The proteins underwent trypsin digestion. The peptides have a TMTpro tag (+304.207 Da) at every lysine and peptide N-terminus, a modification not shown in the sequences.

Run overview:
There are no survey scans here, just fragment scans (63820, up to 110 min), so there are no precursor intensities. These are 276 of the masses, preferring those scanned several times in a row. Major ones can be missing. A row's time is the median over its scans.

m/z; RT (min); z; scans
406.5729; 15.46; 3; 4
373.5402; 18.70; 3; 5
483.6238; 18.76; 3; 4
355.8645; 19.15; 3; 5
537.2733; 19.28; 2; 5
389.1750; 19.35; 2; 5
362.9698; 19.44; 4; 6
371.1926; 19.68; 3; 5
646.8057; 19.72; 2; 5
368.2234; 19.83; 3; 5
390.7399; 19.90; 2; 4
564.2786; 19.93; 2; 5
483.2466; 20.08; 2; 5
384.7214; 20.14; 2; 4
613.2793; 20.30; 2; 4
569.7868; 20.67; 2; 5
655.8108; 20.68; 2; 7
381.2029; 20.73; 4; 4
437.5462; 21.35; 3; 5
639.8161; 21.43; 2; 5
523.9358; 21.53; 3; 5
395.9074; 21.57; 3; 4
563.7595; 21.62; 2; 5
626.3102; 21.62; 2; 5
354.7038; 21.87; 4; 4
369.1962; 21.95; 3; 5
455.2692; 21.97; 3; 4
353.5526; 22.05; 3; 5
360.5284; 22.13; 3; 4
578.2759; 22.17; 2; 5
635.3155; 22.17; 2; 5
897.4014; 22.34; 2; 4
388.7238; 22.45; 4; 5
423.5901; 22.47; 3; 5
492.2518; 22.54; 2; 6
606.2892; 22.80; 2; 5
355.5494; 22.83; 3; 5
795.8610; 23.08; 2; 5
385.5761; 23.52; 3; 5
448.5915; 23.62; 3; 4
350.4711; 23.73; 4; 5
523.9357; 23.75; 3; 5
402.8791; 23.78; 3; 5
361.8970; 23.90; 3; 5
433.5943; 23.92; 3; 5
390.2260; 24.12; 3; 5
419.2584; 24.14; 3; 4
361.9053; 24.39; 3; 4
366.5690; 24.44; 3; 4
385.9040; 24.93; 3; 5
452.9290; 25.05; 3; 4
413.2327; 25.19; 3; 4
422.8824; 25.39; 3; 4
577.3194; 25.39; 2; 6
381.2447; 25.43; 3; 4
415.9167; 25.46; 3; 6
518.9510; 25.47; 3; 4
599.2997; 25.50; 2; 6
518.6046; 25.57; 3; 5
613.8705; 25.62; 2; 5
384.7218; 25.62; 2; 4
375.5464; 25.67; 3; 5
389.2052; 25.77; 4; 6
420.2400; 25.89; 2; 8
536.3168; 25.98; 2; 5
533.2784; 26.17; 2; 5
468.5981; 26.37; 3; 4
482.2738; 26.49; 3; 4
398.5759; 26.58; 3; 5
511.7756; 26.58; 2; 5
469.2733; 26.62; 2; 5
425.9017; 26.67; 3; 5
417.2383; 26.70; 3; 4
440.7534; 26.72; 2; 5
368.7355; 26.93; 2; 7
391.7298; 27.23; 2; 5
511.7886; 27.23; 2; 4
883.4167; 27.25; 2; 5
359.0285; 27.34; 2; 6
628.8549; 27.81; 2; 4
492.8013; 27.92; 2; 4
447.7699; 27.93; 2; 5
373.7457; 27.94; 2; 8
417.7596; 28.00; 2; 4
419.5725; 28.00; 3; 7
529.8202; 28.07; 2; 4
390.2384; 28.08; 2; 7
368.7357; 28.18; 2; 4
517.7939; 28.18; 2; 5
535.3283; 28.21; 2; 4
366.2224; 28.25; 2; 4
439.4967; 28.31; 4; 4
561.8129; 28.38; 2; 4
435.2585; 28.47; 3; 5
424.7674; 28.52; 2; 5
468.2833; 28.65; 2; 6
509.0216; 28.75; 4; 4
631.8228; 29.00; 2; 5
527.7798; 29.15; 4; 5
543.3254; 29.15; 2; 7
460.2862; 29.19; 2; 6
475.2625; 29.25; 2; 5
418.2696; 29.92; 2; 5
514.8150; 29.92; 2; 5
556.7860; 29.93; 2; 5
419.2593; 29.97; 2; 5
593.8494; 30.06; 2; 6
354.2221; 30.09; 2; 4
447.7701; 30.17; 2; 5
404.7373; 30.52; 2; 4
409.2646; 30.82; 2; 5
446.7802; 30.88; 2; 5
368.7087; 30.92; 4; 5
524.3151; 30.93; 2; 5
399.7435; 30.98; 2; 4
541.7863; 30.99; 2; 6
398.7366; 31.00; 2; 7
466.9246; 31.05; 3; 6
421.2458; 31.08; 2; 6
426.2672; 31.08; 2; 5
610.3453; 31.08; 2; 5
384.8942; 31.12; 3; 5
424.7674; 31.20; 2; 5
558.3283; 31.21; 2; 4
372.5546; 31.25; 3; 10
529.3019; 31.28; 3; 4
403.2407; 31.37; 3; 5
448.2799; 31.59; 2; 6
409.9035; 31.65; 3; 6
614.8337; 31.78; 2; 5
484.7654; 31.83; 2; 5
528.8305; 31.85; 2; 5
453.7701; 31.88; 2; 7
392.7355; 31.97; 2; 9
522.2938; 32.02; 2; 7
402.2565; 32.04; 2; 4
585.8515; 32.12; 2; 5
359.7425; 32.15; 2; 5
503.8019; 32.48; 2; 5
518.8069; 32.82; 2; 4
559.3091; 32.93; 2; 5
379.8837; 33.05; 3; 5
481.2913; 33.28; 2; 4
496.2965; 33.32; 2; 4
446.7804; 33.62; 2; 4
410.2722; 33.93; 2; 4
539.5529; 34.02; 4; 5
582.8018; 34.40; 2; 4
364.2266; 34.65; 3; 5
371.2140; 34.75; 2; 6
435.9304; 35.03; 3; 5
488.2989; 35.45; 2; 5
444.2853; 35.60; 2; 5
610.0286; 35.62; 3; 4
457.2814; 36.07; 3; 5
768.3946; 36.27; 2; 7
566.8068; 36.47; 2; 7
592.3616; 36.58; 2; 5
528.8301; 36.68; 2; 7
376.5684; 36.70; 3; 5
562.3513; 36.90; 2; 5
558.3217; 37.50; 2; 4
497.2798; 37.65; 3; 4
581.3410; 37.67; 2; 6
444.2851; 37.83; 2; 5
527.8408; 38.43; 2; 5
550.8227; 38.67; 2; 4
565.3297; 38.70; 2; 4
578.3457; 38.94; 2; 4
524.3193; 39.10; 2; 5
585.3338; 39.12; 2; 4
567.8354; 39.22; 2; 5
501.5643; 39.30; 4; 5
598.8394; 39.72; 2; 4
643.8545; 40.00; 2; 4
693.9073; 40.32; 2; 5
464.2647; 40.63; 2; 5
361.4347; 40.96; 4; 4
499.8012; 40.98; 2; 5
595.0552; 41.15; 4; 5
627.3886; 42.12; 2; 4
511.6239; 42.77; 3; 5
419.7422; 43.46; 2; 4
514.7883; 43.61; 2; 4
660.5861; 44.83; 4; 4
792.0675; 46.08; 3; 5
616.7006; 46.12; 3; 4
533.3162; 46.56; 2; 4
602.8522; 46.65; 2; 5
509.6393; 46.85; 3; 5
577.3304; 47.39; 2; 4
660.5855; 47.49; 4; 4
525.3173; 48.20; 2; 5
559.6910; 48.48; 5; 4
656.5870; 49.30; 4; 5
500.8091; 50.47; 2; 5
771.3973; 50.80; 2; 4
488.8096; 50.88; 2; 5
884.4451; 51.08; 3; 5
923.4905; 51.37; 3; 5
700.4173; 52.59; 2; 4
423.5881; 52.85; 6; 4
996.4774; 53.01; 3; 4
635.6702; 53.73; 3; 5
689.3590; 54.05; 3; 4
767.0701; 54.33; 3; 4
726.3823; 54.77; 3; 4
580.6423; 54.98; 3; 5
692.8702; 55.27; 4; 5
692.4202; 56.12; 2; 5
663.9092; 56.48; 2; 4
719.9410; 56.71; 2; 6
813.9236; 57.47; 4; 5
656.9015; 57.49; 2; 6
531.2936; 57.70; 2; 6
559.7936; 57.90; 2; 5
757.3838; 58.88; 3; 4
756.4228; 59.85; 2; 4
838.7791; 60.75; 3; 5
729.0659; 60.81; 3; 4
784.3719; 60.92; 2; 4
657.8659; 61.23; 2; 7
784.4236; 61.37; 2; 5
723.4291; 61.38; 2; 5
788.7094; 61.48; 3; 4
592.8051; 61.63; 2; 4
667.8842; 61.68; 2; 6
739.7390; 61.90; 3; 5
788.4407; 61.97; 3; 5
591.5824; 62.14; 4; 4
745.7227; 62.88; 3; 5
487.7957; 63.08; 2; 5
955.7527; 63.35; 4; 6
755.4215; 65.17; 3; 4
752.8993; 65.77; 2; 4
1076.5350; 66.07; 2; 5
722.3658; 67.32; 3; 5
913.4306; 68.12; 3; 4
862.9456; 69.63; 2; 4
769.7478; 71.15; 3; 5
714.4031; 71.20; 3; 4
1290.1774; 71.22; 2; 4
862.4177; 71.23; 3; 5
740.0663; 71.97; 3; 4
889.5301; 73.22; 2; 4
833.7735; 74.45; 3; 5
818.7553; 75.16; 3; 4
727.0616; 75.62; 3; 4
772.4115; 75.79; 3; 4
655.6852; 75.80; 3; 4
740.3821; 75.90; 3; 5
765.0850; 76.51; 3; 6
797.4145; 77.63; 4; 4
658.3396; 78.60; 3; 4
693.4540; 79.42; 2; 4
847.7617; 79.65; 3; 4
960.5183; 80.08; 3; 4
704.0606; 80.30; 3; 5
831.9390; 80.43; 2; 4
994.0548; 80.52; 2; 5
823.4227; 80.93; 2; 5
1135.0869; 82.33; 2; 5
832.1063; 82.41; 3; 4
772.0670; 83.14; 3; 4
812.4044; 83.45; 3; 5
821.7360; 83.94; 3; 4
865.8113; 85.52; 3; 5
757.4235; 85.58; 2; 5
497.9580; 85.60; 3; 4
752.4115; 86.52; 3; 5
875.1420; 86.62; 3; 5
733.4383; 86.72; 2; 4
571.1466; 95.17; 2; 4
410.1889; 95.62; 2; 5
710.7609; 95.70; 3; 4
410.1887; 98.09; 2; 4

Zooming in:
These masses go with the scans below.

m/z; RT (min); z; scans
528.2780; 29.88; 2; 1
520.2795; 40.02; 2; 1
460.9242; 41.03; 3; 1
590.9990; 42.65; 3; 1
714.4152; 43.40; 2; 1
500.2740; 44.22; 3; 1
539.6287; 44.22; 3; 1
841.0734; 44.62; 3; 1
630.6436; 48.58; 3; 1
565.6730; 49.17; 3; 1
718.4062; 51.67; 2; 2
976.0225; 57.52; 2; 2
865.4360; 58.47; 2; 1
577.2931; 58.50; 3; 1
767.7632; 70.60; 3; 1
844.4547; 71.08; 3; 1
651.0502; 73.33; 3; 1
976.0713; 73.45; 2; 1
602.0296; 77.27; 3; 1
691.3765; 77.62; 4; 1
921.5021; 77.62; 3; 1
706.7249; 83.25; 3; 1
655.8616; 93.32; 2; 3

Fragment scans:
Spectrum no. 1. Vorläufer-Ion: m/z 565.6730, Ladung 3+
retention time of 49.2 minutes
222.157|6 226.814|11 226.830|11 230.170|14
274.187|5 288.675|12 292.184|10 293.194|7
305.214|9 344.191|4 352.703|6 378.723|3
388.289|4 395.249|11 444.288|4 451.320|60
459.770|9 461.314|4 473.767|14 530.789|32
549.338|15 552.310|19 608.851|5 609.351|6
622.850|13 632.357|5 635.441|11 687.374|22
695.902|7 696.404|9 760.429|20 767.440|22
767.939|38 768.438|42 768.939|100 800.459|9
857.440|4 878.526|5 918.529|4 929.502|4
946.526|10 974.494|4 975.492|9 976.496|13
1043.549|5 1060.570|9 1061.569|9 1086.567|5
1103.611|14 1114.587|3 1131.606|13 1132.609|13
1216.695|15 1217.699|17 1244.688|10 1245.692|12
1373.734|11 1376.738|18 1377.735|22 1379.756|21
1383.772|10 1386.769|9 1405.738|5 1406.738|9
Annotation:
ion	m/z
b2 2+	288.675
tag ion	305.214
b3-NH3 2+	344.191
b3 2+	352.703
y1	451.320
b1	461.314
b5 2+	473.767
b6 2+	530.789
y8-H2O 2+	608.851
y8-H2O 2+ isotope	609.351
b8 2+	622.850
y3	635.441
b3-NH3	687.374
b4-NH3	800.459
y5	878.526
a5	918.529
b5-NH3	929.502
b5	946.526
b6-NH3	1043.549
b6	1060.570
b6 isotope	1061.569
a7	1103.611
b7-NH3	1114.587
b7	1131.606
b7 isotope	1132.609
y8-H2O	1216.695
y8-H2O isotope	1217.699
b8	1244.688
b8 isotope	1245.692
Best hit: RDQIENAIK (high)

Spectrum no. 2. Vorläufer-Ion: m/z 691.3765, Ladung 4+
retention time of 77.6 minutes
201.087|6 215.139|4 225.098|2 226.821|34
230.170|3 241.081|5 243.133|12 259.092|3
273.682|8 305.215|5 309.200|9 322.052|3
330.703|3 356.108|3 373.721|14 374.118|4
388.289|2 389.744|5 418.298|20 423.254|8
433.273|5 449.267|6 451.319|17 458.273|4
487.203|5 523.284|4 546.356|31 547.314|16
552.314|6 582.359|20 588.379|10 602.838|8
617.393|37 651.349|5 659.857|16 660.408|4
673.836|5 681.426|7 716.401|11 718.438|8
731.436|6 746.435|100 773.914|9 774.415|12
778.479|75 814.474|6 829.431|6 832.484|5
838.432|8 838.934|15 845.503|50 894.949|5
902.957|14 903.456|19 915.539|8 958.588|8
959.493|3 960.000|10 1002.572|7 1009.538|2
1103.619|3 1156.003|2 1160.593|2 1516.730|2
Annotation:
ion	m/z
int(AE)	201.087
int(LE-CO)	215.139
int(SH)	225.098
int(EE-H2O)	241.081
int(LE)	243.133
int(EE)	259.092
tag ion	305.215
int(EED-H2O)	356.108
int(EED)	374.118
y4 2+	389.744
b1	418.298
y1	451.319
y5 2+	458.273
int(LEED)	487.203
b2	546.356
y7 2+	552.314
y2	582.359
y8 2+	602.838
b3	617.393
y9-NH3 2+	651.349
y9 2+	659.857
y3	681.426
y10 2+	716.401
a4	718.438
b4	746.435
y11 2+	773.914
y11 2+ isotope	774.415
y4	778.479
y12-H2O 2+	829.431
y12 2+	838.432
y12 2+ isotope	838.934
b5	845.503
y13 2+	902.957
y13 2+ isotope	903.456
y5	915.539
b6	958.588
y14 2+	959.493
y6	1002.572
y7	1103.619
Best hit: LQAEVLEEDLNTTSHPVMK (high)

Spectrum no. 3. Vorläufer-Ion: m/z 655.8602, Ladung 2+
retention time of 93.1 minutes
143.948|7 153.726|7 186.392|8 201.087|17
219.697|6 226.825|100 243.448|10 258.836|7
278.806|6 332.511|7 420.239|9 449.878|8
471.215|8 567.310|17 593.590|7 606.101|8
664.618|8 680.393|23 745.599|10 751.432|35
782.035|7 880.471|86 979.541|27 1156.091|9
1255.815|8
Annotation:
ion	m/z
y2-H2O	201.087
b1	420.239
b2	567.310
b3	680.393
b4	751.432
b5	880.471
b6	979.541
Best hit: DFLAEVLEA (high)

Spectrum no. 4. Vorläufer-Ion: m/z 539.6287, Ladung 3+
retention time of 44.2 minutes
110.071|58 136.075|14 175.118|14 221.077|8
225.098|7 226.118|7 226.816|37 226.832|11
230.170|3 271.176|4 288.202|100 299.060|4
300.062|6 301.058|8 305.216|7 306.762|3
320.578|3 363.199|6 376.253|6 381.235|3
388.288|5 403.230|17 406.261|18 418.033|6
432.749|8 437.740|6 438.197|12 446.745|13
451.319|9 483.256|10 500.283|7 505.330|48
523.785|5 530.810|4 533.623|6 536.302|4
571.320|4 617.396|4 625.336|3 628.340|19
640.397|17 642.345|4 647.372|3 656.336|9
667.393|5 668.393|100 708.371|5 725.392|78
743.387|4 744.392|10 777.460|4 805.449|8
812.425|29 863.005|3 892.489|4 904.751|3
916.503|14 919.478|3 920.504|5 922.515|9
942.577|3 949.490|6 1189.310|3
Annotation:
ion	m/z
Imm-H	110.071
Imm-Y	136.075
y1	175.118
int(HS)	225.098
int(PGA)	226.118
y2-NH3	271.176
y2	288.202
tag ion	305.216
y7 2+	363.199
y3	403.230
b1	406.261
b5-H2O 2+	437.740
int(PGAPD)	438.197
b5 2+	446.745
y4-NH3	483.256
y4	500.283
b2	505.330
b7 2+	523.785
precursor-H2O 3+	533.623
y5	571.320
y6	628.340
a3	640.397
b10-H2O 2+	656.336
b3	668.393
y7-NH3	708.371
y7	725.392
a4	777.460
b4	805.449
y8	812.425
b5	892.489
y9	949.490
Best hit: TVYHSPGAPDIR (high)

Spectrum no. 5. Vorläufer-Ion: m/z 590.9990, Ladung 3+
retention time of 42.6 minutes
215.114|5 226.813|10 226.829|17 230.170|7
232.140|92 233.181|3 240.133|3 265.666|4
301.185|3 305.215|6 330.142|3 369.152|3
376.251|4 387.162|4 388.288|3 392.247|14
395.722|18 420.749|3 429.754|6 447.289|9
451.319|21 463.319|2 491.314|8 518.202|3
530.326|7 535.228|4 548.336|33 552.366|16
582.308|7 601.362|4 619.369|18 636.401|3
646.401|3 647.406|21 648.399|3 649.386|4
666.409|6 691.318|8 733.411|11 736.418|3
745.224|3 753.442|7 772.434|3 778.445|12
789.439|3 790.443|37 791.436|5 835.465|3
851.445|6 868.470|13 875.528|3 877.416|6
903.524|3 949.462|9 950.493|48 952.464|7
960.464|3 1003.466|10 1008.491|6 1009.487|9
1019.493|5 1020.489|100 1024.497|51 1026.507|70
Annotation:
ion	m/z
tag ion	305.215
b1	376.251
b2	447.289
y1	451.319
b3-H2O	530.326
b3	548.336
y2	552.366
b4-H2O	601.362
b4	619.369
y3-H2O	648.399
y3-NH3	649.386
y3	666.409
b5	733.411
y4-NH3	736.418
y4	753.442
b6-H2O	772.434
b6	790.443
y5-NH3	851.445
y5	868.470
a7	875.528
b7	903.524
Best hit: AATANGIDSNTK (high)

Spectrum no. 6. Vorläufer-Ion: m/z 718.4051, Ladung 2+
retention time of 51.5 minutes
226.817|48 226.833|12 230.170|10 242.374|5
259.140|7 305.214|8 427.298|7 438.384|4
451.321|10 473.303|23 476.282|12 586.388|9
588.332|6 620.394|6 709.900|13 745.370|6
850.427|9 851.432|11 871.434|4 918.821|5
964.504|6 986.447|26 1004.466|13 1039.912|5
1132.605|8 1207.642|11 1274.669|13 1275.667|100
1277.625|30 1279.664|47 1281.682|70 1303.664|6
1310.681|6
Annotation: no ion series assigned
Best hit: no confident match

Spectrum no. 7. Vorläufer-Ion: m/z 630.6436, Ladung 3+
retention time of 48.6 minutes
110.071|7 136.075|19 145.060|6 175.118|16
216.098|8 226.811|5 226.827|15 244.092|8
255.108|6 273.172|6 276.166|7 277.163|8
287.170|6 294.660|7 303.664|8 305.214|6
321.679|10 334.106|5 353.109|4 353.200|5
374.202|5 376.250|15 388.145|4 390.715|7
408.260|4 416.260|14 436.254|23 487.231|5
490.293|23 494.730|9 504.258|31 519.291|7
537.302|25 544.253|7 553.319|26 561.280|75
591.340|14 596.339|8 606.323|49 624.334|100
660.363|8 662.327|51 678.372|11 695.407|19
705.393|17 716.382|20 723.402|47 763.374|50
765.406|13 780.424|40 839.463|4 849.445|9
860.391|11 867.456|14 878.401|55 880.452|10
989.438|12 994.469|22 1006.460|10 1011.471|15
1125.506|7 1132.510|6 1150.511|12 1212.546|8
Annotation:
ion	m/z
Imm-H	110.071
Imm-Y	136.075
y1	175.118
y4 2+	277.163
tag ion	305.214
int(SMD)	334.106
b1	376.250
y3	416.260
b2	490.293
y4	553.319
b3	591.340
b4-H2O	660.363
b4	678.372
y5	716.382
b5	765.406
y7	994.469
b7	1011.471
y8	1125.506
y9	1212.546
Best hit: ANTSSMDYYHQLR (high)

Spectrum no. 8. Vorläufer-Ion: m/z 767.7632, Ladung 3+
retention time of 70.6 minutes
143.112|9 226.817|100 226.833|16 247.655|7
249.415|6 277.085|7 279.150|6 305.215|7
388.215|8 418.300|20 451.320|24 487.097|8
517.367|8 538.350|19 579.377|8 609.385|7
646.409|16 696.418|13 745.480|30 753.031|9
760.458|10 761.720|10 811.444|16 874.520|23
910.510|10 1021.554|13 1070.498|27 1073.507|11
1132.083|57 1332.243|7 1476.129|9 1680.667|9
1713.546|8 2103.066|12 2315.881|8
Annotation:
ion	m/z
tag ion	305.215
b1	418.300
y1	451.320
b2	517.367
y2	538.350
y3	609.385
b3	646.409
y4	696.418
b4	745.480
y5	811.444
b5	874.520
y6	910.510
b6	1021.554
Best hit: IVEVEM[Oxidation]IQQVDSASK isolated at M+1 (high)

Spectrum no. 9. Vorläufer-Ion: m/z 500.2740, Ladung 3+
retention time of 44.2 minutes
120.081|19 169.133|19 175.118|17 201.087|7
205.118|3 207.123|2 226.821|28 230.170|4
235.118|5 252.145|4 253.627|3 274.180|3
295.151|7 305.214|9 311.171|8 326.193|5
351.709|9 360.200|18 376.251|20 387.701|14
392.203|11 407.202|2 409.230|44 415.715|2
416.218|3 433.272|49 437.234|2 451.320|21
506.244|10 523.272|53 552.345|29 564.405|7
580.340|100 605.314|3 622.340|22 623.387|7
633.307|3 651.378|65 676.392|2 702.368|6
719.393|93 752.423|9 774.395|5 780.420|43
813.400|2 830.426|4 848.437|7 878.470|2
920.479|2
Annotation:
ion	m/z
Imm-F	120.081
y1	175.118
int(AE)	201.087
y3 2+	205.118
int(PH-CO)	207.123
int(PH)	235.118
y4-NH3 2+	253.627
y2-NH3	295.151
tag ion	305.214
int(PVN)	311.171
y6 2+	360.200
b1	376.251
y3-NH3	392.203
y3	409.230
y7-H2O 2+	415.715
b2	433.272
y4-NH3	506.244
y4	523.272
a3	552.345
b3	580.340
y5-NH3	605.314
y5	622.340
a4	623.387
b4	651.378
y6-NH3	702.368
y6	719.393
a5	752.423
b5	780.420
y7-H2O	830.426
y7	848.437
Best hit: AGFAEPVNPHR (high)

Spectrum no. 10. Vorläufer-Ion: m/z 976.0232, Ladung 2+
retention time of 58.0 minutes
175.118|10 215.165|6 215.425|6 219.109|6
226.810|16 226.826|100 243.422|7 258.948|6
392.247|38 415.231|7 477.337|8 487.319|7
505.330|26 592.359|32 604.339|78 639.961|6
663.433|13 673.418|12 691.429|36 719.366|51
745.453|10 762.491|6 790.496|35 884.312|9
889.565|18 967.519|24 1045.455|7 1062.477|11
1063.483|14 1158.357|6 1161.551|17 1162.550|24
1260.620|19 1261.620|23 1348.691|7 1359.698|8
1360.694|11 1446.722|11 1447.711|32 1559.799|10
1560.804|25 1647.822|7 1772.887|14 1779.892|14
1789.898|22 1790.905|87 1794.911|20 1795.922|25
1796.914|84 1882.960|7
Annotation:
ion	m/z
y1	175.118
b1	392.247
y4-NH3	415.231
a2	477.337
b2-H2O	487.319
b2	505.330
b3	592.359
y6	604.339
a4	663.433
b4-H2O	673.418
b4	691.429
y7	719.366
b5	790.496
b6	889.565
precursor-NH3 2+	967.519
y10-NH3	1045.455
y10	1062.477
y10 isotope	1063.483
y11	1161.551
y11 isotope	1162.550
y12	1260.620
y12 isotope	1261.620
y13	1359.698
y13 isotope	1360.694
y14	1446.722
y15	1559.799
Best hit: SISVVVNNDDATTGVR (high)

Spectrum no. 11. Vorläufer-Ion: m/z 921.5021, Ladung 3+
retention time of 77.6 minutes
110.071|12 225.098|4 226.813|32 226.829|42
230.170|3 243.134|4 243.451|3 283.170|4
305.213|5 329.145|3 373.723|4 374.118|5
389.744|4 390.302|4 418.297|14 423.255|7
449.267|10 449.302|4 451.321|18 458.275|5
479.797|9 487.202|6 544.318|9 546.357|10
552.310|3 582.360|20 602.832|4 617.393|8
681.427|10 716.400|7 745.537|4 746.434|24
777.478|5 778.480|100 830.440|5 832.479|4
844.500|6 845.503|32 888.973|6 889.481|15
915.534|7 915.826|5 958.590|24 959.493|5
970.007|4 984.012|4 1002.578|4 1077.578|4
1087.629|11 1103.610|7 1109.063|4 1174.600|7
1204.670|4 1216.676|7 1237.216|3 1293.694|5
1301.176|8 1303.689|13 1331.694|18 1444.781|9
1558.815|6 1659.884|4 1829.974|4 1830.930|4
Same neutral mass as scan 2, at another charge and at about the same time. The peaks in common include scan 2's y5, y5 2+, y6, y7, y7 2+, y8 2+, y10 2+ and y14 2+.
Annotation:
ion	m/z
Imm-H	110.071
int(SH)	225.098
int(LE)	243.134
y2-NH3 2+	283.170
tag ion	305.213
int(QAE)	329.145
int(EED)	374.118
y4 2+	389.744
a1	390.302
b1	418.297
y1	451.321
y5 2+	458.275
int(LEED)	487.202
b2	546.357
y7 2+	552.310
y2	582.360
y8 2+	602.832
b3	617.393
y3	681.427
y10 2+	716.400
b4	746.434
y4	778.480
b5	845.503
y5	915.534
precursor-NH3 3+	915.826
b6	958.590
y14 2+	959.493
b15-H2O 2+	984.012
y6	1002.578
b7	1087.629
y7	1103.610
y17 2+	1109.063
y8	1204.670
b8	1216.676
b9	1331.694
b10	1444.781
b11	1558.815
b12	1659.884
b14-H2O	1829.974
b14-NH3	1830.930
Best hit: LQAEVLEEDLNTTSHPVMK (high)

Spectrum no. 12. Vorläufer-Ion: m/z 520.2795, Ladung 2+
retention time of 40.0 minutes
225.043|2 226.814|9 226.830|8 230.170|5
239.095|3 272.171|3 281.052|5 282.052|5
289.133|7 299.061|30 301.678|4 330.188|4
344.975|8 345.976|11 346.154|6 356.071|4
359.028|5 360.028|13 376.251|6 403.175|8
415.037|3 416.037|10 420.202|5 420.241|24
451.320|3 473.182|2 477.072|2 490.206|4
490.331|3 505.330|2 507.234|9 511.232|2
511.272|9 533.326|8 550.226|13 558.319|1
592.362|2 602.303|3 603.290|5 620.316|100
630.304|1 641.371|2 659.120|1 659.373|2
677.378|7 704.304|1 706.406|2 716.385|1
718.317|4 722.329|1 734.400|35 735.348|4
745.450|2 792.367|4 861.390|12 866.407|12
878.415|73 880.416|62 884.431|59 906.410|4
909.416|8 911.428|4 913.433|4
Annotation:
ion	m/z
y2-NH3	289.133
y3-NH3	346.154
y4-NH3	403.175
y4	420.202
b1	420.241
y5-NH3	490.206
a2	505.330
y5	507.234
precursor-H2O 2+	511.272
b2	533.326
a3	592.362
y6-H2O	602.303
y6-NH3	603.290
y6	620.316
b4-H2O	659.373
b4	677.378
a5	706.406
b5-H2O	716.385
b5	734.400
Best hit: DLSGGMR (high)

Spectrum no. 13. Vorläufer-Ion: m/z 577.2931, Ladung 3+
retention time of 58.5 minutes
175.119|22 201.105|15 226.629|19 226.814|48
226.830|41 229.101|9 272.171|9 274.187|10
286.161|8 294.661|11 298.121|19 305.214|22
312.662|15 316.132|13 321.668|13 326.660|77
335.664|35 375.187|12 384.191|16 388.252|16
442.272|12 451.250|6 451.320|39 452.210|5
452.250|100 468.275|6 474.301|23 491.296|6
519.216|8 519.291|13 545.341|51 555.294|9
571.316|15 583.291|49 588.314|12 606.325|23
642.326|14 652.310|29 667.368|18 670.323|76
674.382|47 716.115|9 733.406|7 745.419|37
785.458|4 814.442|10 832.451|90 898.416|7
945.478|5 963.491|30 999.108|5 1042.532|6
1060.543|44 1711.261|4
Annotation:
ion	m/z
y1	175.119
int(PM-CO)	201.105
int(PM)	229.101
y2	274.187
int(MSP-H2O)	298.121
tag ion	305.214
int(MSP)	316.132
b1	452.250
y4	474.301
b2-CH4SO	519.291
y5	545.341
a2	555.294
b2	583.291
b3-CH4SO	606.325
a3	642.326
b3-H2O	652.310
b3	670.323
y6	674.382
y7	745.419
y8-H2O	814.442
y8	832.451
b5	898.416
y9-H2O	945.478
y9	963.491
y10-H2O	1042.532
y10	1060.543
Best hit: M[Oxidation]MSPMSAEATVVR (high)

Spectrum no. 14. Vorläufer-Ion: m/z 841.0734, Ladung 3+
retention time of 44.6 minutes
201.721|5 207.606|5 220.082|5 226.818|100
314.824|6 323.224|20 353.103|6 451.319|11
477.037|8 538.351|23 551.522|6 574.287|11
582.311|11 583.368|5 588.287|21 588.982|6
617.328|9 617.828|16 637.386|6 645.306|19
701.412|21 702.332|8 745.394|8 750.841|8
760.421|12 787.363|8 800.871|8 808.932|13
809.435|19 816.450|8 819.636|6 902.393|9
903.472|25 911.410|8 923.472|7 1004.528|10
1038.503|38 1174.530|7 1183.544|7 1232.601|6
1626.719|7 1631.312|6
Annotation:
ion	m/z
y1	451.319
y2	538.351
b8 2+	588.287
b9 2+	645.306
y3	701.412
b10 2+	702.332
b11-NH3 2+	750.841
b5	760.421
b12-H2O 2+	800.871
y4	816.450
b14-NH3 2+	902.393
y5	903.472
b6	923.472
y6	1004.528
b7	1038.503
y8	1232.601
Best hit: GN[Ammonia-loss]TSLYDHNNNTSDYSK (medium)

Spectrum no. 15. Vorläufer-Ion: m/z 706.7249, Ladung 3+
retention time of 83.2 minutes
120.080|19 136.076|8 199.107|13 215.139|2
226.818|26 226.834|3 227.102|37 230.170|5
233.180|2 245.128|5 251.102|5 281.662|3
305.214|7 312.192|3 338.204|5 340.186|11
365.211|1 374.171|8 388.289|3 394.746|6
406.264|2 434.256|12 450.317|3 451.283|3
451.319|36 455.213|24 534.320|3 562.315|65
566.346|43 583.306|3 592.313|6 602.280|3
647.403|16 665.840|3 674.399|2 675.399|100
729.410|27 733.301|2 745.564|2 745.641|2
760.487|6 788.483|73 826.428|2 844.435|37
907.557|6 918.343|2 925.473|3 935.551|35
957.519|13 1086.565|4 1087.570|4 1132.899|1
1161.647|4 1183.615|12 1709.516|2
Annotation:
ion	m/z
Imm-F	120.080
Imm-Y	136.076
int(PE-CO)	199.107
int(PE)	227.102
int(FP)	245.128
tag ion	305.214
int(PEI)	340.186
y3 2+	365.211
int(FPE)	374.171
a1	406.264
b1	434.256
y1	451.319
int(PEID)	455.213
a2	534.320
b2	562.315
y2	566.346
y7-H2O 2+	583.306
y7 2+	592.313
a3	647.403
y8 2+	665.840
b3	675.399
y3	729.410
int(PEIDYD)	733.301
a4	760.487
b4	788.483
y4-H2O	826.428
y4	844.435
a5	907.557
b5	935.551
y5	957.519
y6	1086.565
y6 isotope	1087.570
b7	1161.647
y7	1183.615
Best hit: EQIIFPEIDYDK (high)

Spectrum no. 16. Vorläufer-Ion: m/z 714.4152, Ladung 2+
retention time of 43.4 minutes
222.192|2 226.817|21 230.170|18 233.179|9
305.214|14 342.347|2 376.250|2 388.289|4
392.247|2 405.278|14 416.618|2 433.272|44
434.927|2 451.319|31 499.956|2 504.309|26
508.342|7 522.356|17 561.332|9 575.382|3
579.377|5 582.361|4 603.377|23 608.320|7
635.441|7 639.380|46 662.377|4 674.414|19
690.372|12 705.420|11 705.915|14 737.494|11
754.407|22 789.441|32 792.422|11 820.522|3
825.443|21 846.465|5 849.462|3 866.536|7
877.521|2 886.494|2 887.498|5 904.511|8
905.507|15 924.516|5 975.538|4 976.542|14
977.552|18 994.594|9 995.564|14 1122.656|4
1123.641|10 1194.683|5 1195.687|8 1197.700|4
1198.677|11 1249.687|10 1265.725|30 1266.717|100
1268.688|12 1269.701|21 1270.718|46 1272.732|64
Annotation:
ion	m/z
tag ion	305.214
a1	405.278
b1	433.272
y1	451.319
b2	504.309
a3	575.382
y2	582.361
b3	603.377
y3	639.380
b4	674.414
y4	754.407
b5	789.441
y5	825.443
b6	846.465
y6	924.516
Best hit: QAVAN[Deamidated]GMK (high)

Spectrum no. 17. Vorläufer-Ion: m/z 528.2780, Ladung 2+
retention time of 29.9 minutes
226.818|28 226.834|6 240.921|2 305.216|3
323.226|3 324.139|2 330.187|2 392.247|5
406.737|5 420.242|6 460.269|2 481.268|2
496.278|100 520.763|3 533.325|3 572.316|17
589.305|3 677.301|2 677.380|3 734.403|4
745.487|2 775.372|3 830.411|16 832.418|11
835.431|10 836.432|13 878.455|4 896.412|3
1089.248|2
Compared with scan 12, the neutral mass is about 16.00 Da heavier. Shared peaks include that scan's b1, b2, b4 and b5.
Annotation:
ion	m/z
tag ion	305.216
a1	392.247
b1	420.242
precursor-CH4SO 2+	496.278
b2	533.325
y6-CH4SO	572.316
b4	677.380
b5	734.403
Best hit: DLSGGM[Oxidation]R (fairly high)

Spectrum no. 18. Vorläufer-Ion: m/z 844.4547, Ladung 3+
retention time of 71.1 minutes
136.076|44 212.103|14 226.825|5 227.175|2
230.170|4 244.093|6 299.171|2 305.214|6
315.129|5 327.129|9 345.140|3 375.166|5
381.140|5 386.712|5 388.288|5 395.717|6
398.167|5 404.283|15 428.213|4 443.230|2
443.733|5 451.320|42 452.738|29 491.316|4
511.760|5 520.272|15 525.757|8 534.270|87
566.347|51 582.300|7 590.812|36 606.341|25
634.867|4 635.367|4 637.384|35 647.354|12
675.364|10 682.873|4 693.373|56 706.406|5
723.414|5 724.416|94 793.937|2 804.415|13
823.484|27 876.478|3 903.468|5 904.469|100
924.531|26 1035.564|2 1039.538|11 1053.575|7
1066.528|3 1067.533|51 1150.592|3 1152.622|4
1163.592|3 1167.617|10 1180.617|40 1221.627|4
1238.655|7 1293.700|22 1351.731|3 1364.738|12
Annotation:
ion	m/z
Imm-Y	136.076
int(PN)	212.103
int(LL)	227.175
int(NE)	244.093
int(LAN)	299.171
tag ion	305.214
int(ANE)	315.129
int(NET-H2O)	327.129
int(NET)	345.140
int(PNY)	375.166
b1	404.283
int(LANE)	428.213
y1	451.320
b2	491.316
y2	566.347
b3	606.341
y3	637.384
b4-H2O	675.364
b4	693.373
y4-H2O	706.406
y4	724.416
y5	823.484
a6	876.478
b6	904.469
y6	924.531
y7-H2O	1035.564
a7	1039.538
y7	1053.575
b7	1067.533
y8-NH3	1150.592
a8	1152.622
b8-NH3	1163.592
y8	1167.617
b8	1180.617
y9-NH3	1221.627
y9	1238.655
b9	1293.700
y10	1351.731
b10	1364.738
Best hit: VSDSPNYLLANETVSADK (high)

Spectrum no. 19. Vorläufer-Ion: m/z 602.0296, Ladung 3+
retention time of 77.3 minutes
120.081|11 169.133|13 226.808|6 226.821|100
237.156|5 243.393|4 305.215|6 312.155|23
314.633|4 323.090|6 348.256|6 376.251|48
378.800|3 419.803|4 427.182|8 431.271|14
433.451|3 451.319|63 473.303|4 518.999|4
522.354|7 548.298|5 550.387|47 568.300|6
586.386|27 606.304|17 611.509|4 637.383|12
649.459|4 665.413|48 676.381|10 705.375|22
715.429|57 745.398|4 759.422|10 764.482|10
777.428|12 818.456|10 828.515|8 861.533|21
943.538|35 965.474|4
Annotation:
ion	m/z
tag ion	305.215
int(DPV)	312.155
a1	348.256
b1	376.251
int(DPVD)	427.182
y5 2+	431.271
y1	451.319
b2	473.303
y2	550.387
int(PLEID)	568.300
b3	586.386
y3	665.413
b4	715.429
y4	764.482
b5	828.515
y5	861.533
b6	943.538
Best hit: APLEIDPVDVK (high)

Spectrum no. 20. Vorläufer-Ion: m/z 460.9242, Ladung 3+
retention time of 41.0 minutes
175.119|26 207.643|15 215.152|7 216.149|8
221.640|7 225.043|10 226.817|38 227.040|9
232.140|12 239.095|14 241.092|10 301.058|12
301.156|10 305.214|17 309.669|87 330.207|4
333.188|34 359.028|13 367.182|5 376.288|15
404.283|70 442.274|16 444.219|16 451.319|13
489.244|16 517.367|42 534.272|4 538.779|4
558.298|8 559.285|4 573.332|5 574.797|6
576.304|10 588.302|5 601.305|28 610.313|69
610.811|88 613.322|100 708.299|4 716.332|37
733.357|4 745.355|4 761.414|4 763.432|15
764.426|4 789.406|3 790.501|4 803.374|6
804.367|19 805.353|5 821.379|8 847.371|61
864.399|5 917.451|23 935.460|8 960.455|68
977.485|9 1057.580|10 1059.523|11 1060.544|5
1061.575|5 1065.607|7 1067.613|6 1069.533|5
Annotation:
ion	m/z
y1	175.119
y2	232.140
y5-NH3 2+	301.156
tag ion	305.214
y5 2+	309.669
y3	333.188
y6 2+	367.182
a1	376.288
b1	404.283
y4-H2O	444.219
y8 2+	489.244
b2	517.367
y5-NH3	601.305
y6-NH3	716.332
y6	733.357
b4	763.432
y7-NH3	847.371
y7	864.399
y8-NH3	960.455
y8	977.485
Best hit: VIMDRETGR (high)

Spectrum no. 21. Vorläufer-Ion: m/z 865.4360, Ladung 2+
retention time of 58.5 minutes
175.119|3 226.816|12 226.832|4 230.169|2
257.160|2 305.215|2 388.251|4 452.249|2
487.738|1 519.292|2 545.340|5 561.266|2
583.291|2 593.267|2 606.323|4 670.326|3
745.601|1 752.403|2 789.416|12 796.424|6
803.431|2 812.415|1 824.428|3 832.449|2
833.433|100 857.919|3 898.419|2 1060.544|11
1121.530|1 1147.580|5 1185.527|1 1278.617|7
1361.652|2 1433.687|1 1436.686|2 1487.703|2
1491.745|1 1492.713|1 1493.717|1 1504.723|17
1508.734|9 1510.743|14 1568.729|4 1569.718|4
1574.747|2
Same neutral mass as scan 13, in a different charge state and at about the same time. The peaks in common include that scan's b1, b2, b3, b5, y1, y5, y8 and y10.
Annotation:
ion	m/z
y1	175.119
y2-NH3	257.160
tag ion	305.215
b1	452.249
b2-CH4SO	519.292
y5	545.340
b2	583.291
b3-CH4SO	606.323
b3	670.326
y8	832.449
precursor-CH4SO 2+	833.433
b5	898.419
y10	1060.544
b8-CH4SO	1121.530
y11	1147.580
b8	1185.527
y12	1278.617
b12-CH4SO	1491.745
Best hit: M[Oxidation]MSPMSAEATVVR (high)

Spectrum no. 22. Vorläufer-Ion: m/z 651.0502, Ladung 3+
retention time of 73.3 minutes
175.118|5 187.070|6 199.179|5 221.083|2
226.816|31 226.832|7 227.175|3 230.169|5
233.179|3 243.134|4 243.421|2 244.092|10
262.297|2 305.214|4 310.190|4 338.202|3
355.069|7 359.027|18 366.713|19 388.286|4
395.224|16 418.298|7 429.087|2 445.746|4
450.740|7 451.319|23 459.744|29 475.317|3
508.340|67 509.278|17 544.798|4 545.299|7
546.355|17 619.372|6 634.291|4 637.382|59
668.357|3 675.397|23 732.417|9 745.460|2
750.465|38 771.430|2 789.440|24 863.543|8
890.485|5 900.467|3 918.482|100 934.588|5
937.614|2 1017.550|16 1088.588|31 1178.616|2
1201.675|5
Annotation:
ion	m/z
int(EG)	187.070
int(II-CO)	199.179
int(II)	227.175
int(IE)	243.134
int(EGG)	244.092
tag ion	305.214
y3-H2O 2+	310.190
b1	418.298
y1	451.319
b2	475.317
y2	508.340
b3	546.355
y3-H2O	619.372
y3	637.382
b4	675.397
b5	732.417
y4	750.465
b6-H2O	771.430
b6	789.440
y5	863.543
a7	890.485
b7-H2O	900.467
b7	918.482
y6	934.588
b8	1017.550
b9	1088.588
b10	1201.675
Best hit: LGAEGGEVAIIEGK (high)

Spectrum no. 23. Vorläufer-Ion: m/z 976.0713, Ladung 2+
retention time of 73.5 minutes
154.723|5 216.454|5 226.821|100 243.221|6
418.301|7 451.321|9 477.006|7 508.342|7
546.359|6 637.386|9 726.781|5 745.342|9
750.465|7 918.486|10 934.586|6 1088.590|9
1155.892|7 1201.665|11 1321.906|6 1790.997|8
The same neutral mass as scan 22, in a different charge state and at about the same time. The peaks in common include scan 22's b7, b9, b10, y1, y2, y3, y4 and y6.
Annotation:
ion	m/z
b1	418.301
y1	451.321
y2	508.342
b3	546.359
y3	637.386
y4	750.465
b7	918.486
y6	934.586
b9	1088.590
b10	1201.665
Best hit: LGAEGGEVAIIEGK (high)

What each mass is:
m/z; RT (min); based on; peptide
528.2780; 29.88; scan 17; DLSGGM[Oxidation]R
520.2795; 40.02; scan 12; DLSGGMR
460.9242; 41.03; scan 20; VIMDRETGR
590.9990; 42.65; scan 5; AATANGIDSNTK
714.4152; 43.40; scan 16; QAVAN[Deamidated]GMK
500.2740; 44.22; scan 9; AGFAEPVNPHR
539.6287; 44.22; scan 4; TVYHSPGAPDIR
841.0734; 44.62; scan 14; GN[Ammonia-loss]TSLYDHNNNTSDYSK (uncertain)
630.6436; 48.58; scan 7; ANTSSMDYYHQLR
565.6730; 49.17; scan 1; RDQIENAIK
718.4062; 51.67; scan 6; no label
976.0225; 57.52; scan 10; SISVVVNNDDATTGVR
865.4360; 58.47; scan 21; M[Oxidation]MSPMSAEATVVR
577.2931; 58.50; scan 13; M[Oxidation]MSPMSAEATVVR
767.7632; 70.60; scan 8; IVEVEM[Oxidation]IQQVDSASK isolated at M+1
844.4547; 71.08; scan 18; VSDSPNYLLANETVSADK
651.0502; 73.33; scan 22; LGAEGGEVAIIEGK
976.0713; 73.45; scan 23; LGAEGGEVAIIEGK
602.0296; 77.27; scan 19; APLEIDPVDVK
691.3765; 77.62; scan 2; LQAEVLEEDLNTTSHPVMK
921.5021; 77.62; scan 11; LQAEVLEEDLNTTSHPVMK
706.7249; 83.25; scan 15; EQIIFPEIDYDK
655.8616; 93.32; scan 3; DFLAEVLEA